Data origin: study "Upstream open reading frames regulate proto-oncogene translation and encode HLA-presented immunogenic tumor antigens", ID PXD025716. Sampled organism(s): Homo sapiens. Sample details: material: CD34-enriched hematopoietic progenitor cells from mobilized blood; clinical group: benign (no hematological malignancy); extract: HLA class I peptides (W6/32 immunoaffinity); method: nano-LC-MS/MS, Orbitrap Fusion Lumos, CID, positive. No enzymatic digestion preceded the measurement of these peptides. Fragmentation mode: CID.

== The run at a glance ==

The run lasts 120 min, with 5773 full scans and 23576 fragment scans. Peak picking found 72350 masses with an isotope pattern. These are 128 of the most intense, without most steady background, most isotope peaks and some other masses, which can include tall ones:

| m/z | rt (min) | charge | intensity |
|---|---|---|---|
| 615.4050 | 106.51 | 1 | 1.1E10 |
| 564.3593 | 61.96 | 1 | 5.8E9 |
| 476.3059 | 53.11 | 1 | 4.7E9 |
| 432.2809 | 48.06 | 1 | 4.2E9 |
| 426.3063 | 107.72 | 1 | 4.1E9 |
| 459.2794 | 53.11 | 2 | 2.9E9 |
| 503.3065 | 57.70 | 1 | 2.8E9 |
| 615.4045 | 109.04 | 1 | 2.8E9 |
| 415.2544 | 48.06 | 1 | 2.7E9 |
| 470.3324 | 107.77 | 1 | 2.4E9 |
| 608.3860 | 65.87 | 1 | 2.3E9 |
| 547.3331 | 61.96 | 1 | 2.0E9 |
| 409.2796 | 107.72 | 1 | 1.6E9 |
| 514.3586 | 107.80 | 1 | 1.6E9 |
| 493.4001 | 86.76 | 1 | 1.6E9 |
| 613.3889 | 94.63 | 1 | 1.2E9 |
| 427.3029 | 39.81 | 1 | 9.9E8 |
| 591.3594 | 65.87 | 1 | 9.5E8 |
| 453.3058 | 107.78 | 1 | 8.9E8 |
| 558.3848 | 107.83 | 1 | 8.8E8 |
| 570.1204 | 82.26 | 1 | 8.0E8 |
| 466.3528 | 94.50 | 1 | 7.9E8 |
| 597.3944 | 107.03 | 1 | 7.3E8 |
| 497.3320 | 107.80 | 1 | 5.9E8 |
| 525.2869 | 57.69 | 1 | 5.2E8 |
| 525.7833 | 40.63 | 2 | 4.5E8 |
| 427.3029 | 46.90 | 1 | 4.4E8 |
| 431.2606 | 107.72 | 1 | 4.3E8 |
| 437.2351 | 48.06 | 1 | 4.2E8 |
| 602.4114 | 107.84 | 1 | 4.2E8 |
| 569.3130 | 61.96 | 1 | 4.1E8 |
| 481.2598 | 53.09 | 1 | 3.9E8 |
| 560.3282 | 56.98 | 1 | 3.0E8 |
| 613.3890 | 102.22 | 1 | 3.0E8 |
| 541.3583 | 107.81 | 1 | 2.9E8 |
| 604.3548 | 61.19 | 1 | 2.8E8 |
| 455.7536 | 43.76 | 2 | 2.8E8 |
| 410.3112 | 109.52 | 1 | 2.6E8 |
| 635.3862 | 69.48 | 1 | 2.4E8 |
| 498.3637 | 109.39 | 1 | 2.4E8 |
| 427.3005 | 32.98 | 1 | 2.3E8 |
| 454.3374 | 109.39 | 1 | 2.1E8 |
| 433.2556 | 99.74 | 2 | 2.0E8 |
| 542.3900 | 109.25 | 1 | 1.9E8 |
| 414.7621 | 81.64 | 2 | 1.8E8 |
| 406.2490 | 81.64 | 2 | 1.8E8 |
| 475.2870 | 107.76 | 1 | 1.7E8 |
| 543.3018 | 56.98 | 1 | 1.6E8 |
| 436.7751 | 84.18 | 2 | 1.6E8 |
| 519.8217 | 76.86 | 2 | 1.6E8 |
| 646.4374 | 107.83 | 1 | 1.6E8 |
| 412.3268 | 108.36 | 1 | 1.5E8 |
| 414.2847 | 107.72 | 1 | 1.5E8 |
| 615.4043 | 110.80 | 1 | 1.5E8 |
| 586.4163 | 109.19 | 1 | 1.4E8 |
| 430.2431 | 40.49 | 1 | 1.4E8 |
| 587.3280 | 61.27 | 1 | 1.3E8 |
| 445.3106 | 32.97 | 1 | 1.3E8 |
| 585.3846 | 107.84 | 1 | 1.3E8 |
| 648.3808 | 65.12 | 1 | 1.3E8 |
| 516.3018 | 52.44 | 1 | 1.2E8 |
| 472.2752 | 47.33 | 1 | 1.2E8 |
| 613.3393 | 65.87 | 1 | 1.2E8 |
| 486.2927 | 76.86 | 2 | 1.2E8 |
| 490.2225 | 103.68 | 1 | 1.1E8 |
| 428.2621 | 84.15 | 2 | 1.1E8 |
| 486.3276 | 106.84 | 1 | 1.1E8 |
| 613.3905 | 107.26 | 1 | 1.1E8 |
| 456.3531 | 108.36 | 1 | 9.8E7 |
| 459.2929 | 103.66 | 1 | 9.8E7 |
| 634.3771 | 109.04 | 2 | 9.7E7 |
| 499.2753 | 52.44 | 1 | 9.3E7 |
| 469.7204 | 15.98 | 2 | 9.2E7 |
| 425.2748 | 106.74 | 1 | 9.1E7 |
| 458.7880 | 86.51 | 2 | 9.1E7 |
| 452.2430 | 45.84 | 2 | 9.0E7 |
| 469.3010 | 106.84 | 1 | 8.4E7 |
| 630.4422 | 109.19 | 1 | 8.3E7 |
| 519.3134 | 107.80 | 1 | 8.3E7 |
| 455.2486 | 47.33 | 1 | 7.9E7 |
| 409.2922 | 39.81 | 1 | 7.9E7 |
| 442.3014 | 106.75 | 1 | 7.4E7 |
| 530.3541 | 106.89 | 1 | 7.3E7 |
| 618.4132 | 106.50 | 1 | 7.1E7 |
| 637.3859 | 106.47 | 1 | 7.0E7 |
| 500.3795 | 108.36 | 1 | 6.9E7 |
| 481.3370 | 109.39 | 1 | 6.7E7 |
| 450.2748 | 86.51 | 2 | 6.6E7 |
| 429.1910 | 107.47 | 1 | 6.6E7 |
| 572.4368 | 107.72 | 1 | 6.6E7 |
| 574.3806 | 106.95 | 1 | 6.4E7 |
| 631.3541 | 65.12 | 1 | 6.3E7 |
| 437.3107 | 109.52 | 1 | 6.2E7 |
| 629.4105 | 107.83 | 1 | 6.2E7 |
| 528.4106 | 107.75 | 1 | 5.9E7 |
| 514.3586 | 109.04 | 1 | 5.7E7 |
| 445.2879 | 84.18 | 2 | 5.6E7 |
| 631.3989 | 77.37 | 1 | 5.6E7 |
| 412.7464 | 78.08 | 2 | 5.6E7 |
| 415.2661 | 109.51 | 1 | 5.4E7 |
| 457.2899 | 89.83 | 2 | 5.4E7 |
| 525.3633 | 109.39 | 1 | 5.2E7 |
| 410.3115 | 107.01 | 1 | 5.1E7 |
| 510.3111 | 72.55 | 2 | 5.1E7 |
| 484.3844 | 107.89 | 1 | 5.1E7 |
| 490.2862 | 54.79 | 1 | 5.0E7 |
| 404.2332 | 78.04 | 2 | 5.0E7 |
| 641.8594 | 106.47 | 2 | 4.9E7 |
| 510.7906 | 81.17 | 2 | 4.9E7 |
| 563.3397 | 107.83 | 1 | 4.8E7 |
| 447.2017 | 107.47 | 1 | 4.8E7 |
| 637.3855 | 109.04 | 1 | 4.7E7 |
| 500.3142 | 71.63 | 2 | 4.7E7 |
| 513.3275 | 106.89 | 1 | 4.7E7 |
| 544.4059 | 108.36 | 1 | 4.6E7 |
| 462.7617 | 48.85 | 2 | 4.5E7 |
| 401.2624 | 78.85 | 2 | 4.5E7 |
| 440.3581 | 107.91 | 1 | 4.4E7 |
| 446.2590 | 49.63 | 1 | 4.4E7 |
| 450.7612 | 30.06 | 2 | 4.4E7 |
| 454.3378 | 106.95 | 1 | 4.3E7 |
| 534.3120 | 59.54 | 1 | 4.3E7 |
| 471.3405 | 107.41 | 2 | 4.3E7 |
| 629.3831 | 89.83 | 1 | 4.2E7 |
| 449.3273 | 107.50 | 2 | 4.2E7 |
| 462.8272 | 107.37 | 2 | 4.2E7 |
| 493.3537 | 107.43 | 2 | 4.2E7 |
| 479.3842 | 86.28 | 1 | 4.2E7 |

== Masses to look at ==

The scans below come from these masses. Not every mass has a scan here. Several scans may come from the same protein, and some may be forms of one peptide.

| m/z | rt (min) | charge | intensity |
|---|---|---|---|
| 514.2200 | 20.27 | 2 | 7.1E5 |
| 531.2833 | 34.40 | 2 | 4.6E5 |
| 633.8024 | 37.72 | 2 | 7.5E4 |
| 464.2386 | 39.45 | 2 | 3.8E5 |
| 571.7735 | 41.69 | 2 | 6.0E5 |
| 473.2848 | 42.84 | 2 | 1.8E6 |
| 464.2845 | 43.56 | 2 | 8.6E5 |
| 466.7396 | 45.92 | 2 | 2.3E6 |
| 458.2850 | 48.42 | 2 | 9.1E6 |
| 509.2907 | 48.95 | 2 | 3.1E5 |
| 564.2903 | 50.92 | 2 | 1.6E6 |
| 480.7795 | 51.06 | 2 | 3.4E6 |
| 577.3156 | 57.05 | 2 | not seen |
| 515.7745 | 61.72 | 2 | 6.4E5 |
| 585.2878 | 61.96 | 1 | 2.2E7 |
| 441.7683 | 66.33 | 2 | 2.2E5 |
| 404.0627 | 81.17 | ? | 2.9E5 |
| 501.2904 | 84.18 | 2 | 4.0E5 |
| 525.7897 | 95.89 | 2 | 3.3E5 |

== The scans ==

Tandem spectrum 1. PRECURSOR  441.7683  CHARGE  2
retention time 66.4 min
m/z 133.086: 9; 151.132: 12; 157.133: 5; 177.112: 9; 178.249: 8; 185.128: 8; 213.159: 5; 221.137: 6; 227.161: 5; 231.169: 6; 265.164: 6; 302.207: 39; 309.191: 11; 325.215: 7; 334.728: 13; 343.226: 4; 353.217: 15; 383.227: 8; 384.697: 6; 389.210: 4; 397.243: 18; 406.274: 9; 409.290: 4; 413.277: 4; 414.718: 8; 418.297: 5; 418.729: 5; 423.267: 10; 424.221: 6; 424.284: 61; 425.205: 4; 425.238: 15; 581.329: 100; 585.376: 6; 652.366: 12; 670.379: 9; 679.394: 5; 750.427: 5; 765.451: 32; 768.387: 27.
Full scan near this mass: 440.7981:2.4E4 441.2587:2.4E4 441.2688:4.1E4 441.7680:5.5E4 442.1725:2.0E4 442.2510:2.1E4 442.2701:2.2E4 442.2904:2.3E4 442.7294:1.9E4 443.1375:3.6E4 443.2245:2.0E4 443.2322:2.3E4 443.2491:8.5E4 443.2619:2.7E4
Likeliest peptide: VLPEAAALV, high, 99%
Peak annotations: b6 (581.329), y3 (302.207), b8 (765.451), b7 (652.366), y7 (670.379), y2 (231.169), b2 (213.159)

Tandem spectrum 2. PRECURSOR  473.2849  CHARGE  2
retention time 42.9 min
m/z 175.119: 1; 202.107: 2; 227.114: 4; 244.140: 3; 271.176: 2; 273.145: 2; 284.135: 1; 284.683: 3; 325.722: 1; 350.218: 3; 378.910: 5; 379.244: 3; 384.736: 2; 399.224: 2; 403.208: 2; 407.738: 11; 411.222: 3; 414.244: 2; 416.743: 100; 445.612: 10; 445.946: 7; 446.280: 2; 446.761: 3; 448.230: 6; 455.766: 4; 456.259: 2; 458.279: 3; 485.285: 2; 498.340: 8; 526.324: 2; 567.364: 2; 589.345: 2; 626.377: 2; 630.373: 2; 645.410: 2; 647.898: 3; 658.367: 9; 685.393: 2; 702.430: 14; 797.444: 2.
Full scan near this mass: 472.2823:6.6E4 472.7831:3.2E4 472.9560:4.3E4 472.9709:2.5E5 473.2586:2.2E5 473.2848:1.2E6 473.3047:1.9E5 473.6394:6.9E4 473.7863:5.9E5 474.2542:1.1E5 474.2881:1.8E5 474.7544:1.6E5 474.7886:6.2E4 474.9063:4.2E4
Likeliest peptide: SRGFPLRL, high, 99%
Peak annotations: y6 (702.430), b7++ (407.738), b6 (658.367), y4 (498.340), b4 (448.230), b2-NH3 (227.114), b2 (244.140), y2-NH3 (271.176), b7-NH3++ (399.224), y5 (645.410), a6 (630.373), b7-NH3 (797.444), b5++ (273.145), b3-NH3 (284.135)

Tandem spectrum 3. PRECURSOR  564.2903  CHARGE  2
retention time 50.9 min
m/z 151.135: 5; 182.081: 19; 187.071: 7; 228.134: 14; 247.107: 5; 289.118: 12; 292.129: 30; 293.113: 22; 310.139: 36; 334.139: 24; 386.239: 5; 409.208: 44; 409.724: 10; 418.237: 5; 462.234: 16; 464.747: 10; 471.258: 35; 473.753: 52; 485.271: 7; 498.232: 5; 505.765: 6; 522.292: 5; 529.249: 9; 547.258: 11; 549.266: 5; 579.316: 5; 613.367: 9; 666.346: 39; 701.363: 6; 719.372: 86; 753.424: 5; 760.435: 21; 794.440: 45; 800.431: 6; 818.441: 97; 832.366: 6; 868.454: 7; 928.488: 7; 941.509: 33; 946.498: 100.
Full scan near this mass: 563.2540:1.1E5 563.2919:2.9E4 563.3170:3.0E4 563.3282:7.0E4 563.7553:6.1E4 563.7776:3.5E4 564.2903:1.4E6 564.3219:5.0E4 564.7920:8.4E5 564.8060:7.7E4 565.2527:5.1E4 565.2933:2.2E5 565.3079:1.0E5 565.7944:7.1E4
Likeliest peptide: DAFKSGIVQY, high, 99%
Peak annotations: b9 (946.498), b8 (818.441), b7 (719.372), b9++ (473.753), y7 (794.440), y3 (409.208), y6 (666.346), y2 (310.139), y8++ (471.258), y8 (941.509), y2-H2O (292.129), b3 (334.139), y2-NH3 (293.113), y1 (182.081), b4 (462.234), VQ internal (228.134), b9-H2O++ (464.747), b8++ (409.724), b2 (187.071), b9-H2O (928.488), b8-H2O (800.431), b7-H2O (701.363), y4 (522.292), KSGI internal (386.239), b5 (549.266), y5 (579.316)

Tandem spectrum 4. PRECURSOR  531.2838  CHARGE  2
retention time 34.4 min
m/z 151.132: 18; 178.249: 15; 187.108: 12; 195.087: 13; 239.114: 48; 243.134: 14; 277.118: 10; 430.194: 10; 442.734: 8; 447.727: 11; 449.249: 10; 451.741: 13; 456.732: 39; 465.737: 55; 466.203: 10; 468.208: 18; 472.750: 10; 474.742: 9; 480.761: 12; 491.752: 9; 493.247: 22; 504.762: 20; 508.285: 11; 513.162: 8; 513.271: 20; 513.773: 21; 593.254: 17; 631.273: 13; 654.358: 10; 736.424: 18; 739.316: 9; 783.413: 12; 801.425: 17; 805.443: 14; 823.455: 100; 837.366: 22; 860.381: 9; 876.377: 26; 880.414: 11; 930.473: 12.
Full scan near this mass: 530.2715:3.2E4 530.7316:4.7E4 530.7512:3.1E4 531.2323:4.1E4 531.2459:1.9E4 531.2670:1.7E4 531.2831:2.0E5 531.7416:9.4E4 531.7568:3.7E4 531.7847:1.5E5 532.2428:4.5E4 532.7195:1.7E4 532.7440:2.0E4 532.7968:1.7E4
Likeliest peptide: THSKVTFEI, high, 99%
Peak annotations: y7 (823.455), b8++ (465.737), b2 (239.114), b8-H2O++ (456.732), y6 (736.424), b7 (801.425), y7-H2O (805.443), y2-H2O (243.134), b8 (930.473), b7-H2O (783.413), y8++ (480.761), FE internal (277.118), b6 (654.358)

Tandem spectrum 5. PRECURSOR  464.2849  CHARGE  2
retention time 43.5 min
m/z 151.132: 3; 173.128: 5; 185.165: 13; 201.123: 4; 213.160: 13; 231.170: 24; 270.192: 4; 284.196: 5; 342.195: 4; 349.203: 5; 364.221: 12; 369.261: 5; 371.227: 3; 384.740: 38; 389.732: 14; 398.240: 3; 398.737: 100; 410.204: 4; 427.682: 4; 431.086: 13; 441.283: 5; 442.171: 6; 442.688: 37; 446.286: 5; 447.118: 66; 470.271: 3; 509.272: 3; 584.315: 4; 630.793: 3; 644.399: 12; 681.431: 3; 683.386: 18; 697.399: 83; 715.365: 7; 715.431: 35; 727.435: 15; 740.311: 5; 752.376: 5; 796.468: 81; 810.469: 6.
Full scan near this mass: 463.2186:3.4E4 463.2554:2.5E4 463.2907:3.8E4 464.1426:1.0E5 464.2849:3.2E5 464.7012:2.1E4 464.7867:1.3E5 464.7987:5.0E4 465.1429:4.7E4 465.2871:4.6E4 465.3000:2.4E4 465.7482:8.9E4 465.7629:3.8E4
Likeliest peptide: IREAGGIVI, high, 99%
Peak annotations: b8++ (398.737), b7 (697.399), b8 (796.468), y2 (231.170), b8-H2O++ (389.732), y2-H2O (213.160), b7++ (349.203), b2 (270.192), b6 (584.315), b4 (470.271)

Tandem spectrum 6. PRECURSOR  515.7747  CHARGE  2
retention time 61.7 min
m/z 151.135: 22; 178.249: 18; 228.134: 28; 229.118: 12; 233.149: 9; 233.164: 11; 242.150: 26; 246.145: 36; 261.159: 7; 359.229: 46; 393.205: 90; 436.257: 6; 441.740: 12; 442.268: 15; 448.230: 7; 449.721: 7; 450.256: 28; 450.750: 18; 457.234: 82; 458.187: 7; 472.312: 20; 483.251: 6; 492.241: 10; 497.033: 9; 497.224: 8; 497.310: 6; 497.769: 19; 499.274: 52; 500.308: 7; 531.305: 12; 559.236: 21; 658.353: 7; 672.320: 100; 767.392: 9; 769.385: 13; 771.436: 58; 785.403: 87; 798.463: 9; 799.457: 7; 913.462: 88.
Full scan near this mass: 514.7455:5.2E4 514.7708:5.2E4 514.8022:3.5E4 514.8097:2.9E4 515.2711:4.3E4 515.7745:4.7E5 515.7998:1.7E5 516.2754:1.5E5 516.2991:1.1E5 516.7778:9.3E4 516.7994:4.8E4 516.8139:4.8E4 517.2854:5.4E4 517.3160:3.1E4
Likeliest peptide: DLLDQSIQV, medium, 80%; else DDQSLILLN, very low, 20%
More than one sequence is compatible with the scan.
Peak annotations under the best match: b6 (672.320), b8 (913.462), b7 (785.403), y3 (359.229), y2 (246.145), y2-H2O (228.134), IQ internal (242.150), b2 (229.118), b7-H2O (767.392)

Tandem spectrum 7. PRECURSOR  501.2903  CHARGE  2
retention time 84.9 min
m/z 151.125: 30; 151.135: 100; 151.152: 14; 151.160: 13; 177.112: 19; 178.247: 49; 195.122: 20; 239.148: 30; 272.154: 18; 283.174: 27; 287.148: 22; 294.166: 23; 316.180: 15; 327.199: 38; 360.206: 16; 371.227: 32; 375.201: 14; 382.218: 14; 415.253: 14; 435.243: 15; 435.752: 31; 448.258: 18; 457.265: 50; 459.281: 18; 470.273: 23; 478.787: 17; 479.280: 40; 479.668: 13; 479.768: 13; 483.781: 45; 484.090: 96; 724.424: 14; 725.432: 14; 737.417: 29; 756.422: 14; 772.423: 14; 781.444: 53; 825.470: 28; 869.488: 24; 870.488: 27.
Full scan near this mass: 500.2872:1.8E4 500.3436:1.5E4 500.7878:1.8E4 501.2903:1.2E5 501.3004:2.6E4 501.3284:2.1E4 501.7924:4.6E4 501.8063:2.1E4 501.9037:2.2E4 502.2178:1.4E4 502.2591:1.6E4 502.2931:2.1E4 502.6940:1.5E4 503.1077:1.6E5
Likeliest peptide: GPKM(ox)LVDLL, low, 45%; else TKRPASTAGL, very low, 10%
More than one sequence is compatible with the scan.
Peak annotations under the best match: b8 (870.488), b3 (283.174), y4 (459.281), b5++ (272.154), y3 (360.206), y7-H2O++ (415.253)

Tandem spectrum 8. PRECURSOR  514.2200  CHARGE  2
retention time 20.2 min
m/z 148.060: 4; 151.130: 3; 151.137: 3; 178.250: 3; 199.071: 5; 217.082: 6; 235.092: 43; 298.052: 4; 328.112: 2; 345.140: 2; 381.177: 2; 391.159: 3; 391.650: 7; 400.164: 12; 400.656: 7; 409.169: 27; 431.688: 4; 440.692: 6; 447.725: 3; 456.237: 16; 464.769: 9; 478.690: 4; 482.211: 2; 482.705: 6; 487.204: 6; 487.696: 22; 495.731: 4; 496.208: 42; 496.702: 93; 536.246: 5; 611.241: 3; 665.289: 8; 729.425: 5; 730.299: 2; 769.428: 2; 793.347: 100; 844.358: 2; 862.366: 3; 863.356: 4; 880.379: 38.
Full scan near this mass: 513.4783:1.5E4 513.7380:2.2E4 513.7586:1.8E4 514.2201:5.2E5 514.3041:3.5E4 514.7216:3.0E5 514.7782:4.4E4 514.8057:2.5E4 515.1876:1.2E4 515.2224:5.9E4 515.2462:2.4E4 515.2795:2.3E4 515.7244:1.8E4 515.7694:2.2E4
Likeliest peptide: (pyro)-QVSTHEQSE, high, 99%
Peak annotations: b7 (793.347), y2 (235.092), b8 (880.379), y7++ (409.169), y7-H2O++ (400.164), b6 (665.289), y7-NH3++ (400.656), b8++ (440.692), y2-H2O (217.082), b5 (536.246), y1 (148.060), b8-H2O++ (431.688), b8-NH3 (863.356), b8-H2O (862.366), y5-H2O (611.241), b4-H2O (381.177), y3-H2O (345.140), y6 (730.299)

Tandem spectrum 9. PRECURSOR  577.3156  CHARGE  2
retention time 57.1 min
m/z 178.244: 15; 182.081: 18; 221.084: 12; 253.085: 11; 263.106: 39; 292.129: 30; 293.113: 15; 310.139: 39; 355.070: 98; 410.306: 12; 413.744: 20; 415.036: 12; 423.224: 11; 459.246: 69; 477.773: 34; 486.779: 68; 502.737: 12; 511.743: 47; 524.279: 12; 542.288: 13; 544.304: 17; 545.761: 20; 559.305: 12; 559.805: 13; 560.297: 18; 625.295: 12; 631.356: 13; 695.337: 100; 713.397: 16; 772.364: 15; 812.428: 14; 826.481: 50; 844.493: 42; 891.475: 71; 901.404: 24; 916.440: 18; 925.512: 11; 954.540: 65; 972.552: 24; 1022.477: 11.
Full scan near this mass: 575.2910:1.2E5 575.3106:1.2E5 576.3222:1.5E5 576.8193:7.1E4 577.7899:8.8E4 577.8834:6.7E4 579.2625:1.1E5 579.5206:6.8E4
Likeliest peptide: EVIKNFIQY, high, 99%
Peak annotations: b8++ (486.779), b8-H2O (954.540), b7-H2O (826.481), b7 (844.493), y2 (310.139), b8-H2O++ (477.773), y2-H2O (292.129), b8 (972.552), b7-H2O++ (413.744), y1 (182.081), b6-H2O (713.397), y2-NH3 (293.113), y6 (812.428), y7 (925.512), y3 (423.224)

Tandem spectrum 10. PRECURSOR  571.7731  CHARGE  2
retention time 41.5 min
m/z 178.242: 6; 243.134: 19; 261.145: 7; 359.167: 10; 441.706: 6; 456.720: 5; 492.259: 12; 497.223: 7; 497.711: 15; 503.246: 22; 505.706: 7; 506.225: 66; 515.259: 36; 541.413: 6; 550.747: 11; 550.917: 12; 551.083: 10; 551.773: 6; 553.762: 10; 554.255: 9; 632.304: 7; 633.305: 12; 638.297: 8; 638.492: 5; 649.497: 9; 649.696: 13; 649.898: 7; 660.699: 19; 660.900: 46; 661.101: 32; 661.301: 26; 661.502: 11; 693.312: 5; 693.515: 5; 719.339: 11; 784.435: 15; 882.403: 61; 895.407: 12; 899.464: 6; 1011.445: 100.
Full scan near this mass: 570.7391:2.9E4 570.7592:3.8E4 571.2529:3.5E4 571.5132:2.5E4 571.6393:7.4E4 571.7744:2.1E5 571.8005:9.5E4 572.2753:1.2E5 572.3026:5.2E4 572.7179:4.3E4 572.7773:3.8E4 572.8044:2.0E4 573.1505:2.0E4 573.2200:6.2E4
Likeliest peptide: KLNEM(ox)SYEL, high, 98%
Peak annotations: b8 (1011.445), b8++ (506.225), b7 (882.403), y2-H2O (243.134), b8-NH3++ (497.711), b6 (719.339), b5 (632.304), y2 (261.145), b8-H2O++ (497.223), b7++ (441.706)

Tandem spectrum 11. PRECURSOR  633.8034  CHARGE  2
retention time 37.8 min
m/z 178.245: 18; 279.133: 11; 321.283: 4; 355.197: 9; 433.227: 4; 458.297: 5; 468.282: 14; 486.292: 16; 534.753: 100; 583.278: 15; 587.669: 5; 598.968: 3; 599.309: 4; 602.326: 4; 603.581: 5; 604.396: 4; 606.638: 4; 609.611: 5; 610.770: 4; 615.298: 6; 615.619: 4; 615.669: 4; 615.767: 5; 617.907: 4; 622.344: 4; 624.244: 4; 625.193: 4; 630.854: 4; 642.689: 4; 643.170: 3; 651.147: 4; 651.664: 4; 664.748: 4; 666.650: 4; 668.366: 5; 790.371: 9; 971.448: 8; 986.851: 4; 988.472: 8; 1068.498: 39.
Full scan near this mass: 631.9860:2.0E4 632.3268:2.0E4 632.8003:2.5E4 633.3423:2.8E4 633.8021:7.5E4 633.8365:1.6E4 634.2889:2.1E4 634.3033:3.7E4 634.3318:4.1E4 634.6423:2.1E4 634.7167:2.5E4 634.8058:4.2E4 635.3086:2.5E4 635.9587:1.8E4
Likeliest peptide: TPPPIEESHPY, fairly high, 90%
Peak annotations: y9++ (534.753), y9 (1068.498), y10++ (583.278), y2 (279.133), y8 (971.448), b9 (988.472)

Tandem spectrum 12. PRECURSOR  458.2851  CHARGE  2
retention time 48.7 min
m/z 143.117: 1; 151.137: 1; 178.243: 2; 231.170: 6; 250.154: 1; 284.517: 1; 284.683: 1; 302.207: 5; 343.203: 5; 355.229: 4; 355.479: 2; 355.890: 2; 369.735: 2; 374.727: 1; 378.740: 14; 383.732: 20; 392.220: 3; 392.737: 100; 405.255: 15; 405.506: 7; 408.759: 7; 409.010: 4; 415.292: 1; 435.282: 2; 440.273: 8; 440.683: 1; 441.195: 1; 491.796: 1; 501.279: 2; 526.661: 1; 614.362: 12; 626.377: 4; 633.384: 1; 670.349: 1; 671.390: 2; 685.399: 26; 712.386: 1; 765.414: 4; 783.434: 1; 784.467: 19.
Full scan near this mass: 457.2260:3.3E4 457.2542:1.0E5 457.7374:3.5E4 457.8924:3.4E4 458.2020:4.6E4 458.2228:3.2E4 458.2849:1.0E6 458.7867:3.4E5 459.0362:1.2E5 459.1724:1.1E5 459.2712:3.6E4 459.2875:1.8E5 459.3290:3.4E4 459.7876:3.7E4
Likeliest peptide: SRSVALAVL, high, 99%
Peak annotations: b8++ (392.737), b7 (685.399), b8-H2O++ (383.732), b8 (784.467), b6 (614.362), y2 (231.170), b7++ (343.203), y3 (302.207), b5 (501.279), y4 (415.292)

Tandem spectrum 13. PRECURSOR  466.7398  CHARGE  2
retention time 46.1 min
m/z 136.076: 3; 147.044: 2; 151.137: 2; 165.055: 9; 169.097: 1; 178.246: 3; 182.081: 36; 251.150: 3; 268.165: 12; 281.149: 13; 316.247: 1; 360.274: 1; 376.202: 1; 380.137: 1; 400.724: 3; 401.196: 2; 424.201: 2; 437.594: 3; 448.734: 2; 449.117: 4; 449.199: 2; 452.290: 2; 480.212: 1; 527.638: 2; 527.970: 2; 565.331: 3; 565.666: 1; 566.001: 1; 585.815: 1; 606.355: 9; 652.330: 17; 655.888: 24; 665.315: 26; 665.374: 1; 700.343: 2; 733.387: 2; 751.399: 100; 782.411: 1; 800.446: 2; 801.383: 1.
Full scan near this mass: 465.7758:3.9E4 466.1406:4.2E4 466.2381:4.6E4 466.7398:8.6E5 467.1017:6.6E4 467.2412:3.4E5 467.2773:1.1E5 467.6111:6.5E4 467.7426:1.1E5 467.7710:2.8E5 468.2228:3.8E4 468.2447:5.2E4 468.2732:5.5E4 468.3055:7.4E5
Likeliest peptide: APVPTGEVY, high, 99%
Peak annotations: b8 (751.399), y1 (182.081), y6 (665.315), b7 (652.330), y2 (281.149), b3 (268.165), immonium Y (136.076), y4-H2O (449.199), b8-H2O (733.387), b2 (169.097)

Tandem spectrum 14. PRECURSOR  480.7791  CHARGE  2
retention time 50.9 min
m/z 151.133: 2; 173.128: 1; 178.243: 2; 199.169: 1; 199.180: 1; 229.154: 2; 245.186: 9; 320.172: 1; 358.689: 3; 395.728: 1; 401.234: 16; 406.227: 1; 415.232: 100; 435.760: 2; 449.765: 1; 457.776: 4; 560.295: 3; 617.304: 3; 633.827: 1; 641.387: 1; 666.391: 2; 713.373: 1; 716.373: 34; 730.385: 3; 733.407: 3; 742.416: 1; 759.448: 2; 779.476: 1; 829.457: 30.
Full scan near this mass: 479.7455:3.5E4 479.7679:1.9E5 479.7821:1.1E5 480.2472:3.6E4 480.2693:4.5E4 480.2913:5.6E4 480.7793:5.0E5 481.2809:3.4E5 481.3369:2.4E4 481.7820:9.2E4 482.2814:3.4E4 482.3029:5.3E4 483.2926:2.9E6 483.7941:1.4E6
Likeliest peptide: YRAPEVLL, low, 50%; else YRAPEVIL, low, 50%
Mass alone cannot separate the I and L versions.
Peak annotations under the best match: b7++ (415.232), b6 (716.373), b7 (829.457), y2 (245.186), b6++ (358.689), b5 (617.304), y6 (641.387), b7-H2O++ (406.227), b2 (320.172), y7-H2O (779.476)

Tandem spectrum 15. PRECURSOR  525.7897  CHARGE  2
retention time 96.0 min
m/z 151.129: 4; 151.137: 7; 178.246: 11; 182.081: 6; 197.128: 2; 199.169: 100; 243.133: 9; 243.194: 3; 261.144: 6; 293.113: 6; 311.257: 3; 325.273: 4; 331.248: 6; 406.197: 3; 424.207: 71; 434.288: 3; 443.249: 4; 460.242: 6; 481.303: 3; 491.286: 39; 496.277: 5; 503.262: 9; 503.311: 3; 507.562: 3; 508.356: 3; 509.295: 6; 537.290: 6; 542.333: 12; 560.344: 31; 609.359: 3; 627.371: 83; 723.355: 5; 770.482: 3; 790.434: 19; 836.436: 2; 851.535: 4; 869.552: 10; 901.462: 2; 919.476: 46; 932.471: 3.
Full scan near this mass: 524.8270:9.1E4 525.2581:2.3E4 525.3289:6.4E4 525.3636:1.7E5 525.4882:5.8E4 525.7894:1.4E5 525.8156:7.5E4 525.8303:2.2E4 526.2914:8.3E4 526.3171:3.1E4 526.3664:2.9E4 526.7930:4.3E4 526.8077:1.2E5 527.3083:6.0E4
Likeliest peptide: TLLDALYEI, high, 99%
Peak annotations: b6 (627.371), y3 (424.207), b8 (919.476), b7 (790.434), y2-H2O (243.133), y4 (537.290), YE internal (293.113), y2 (261.144), y6 (723.355), b5-H2O (496.277), b4 (443.249), b6-H2O (609.359), y3-H2O (406.197), b2-H2O (197.128), y7 (836.436), b8-H2O (901.462)

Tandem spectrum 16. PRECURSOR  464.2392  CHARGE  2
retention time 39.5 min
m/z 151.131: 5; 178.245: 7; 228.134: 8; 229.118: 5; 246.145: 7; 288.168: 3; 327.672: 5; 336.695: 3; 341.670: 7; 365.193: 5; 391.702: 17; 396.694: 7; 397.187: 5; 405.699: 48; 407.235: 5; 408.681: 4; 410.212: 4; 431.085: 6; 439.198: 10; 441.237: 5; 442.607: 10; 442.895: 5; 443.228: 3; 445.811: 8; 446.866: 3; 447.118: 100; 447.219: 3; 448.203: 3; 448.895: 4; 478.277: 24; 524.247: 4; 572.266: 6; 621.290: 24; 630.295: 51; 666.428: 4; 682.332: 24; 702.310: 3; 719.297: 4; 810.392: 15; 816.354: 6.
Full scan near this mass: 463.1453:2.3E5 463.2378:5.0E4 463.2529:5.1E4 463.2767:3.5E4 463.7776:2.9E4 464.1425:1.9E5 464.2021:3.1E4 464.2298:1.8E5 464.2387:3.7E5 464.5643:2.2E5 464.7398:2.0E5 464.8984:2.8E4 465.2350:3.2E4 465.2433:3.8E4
Likeliest peptide: MHSIGGVQV, fairly high, 90%
Peak annotations: b8++ (405.699), b7 (682.332), b8 (810.392), y2-H2O (228.134), y2 (246.145), b7++ (341.670), b8-H2O++ (396.694), y2-NH3 (229.118), b8-NH3++ (397.187)
Likely interfering peptide: NHILPPM(ox)DHSTI (3+), giving b3 (365.193), b4 (478.277), y5 (572.266), y6 (719.297), y7 (816.354)

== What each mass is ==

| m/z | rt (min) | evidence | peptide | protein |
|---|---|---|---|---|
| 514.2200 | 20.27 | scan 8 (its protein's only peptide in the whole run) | (pyro)-QVSTHEQSE | FLG, a contaminant (rests on one peptide) |
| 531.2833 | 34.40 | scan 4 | THSKVTFEI | LRBA |
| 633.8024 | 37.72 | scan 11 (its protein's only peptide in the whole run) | TPPPIEESHPY | BPGM (rests on one peptide) |
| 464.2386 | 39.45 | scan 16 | MHSIGGVQV | LRBA |
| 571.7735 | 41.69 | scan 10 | KLNEM(ox)SYEL | PDE4DIP |
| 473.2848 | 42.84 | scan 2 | SRGFPLRL | TRMT112 |
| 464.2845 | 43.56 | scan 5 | IREAGGIVI | IMPA2 |
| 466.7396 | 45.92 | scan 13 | APVPTGEVY | CANX |
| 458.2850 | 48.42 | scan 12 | SRSVALAVL | B2M |
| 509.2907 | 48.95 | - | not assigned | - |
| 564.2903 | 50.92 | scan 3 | DAFKSGIVQY | ERAP1 |
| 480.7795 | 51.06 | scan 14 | YRAPEVLL (I or L uncertain) | CDK6 (or a close relative) |
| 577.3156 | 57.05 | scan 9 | EVIKNFIQY | EIF3L |
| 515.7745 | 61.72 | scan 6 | DLLDQSIQV (uncertain) | LRBA, if the peptide is right |
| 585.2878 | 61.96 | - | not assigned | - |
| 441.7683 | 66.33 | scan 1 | VLPEAAALV | RPRD2 |
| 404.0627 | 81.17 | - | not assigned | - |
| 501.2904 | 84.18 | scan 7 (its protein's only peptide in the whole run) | GPKM(ox)LVDLL (only a guess) | OR5W2 (or a close relative), if the peptide is right (rests on one peptide) |
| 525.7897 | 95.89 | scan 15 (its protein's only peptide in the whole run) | TLLDALYEI | JRKL (rests on one peptide) |

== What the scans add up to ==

- Scans 4 and 16: 2 peptides of Lipopolysaccharide-responsive and beige-like anchor protein (LRBA, P50851). These scans cover residues 467-475 and 919-927 of its 2863 residues. Scan 6 may belong here too.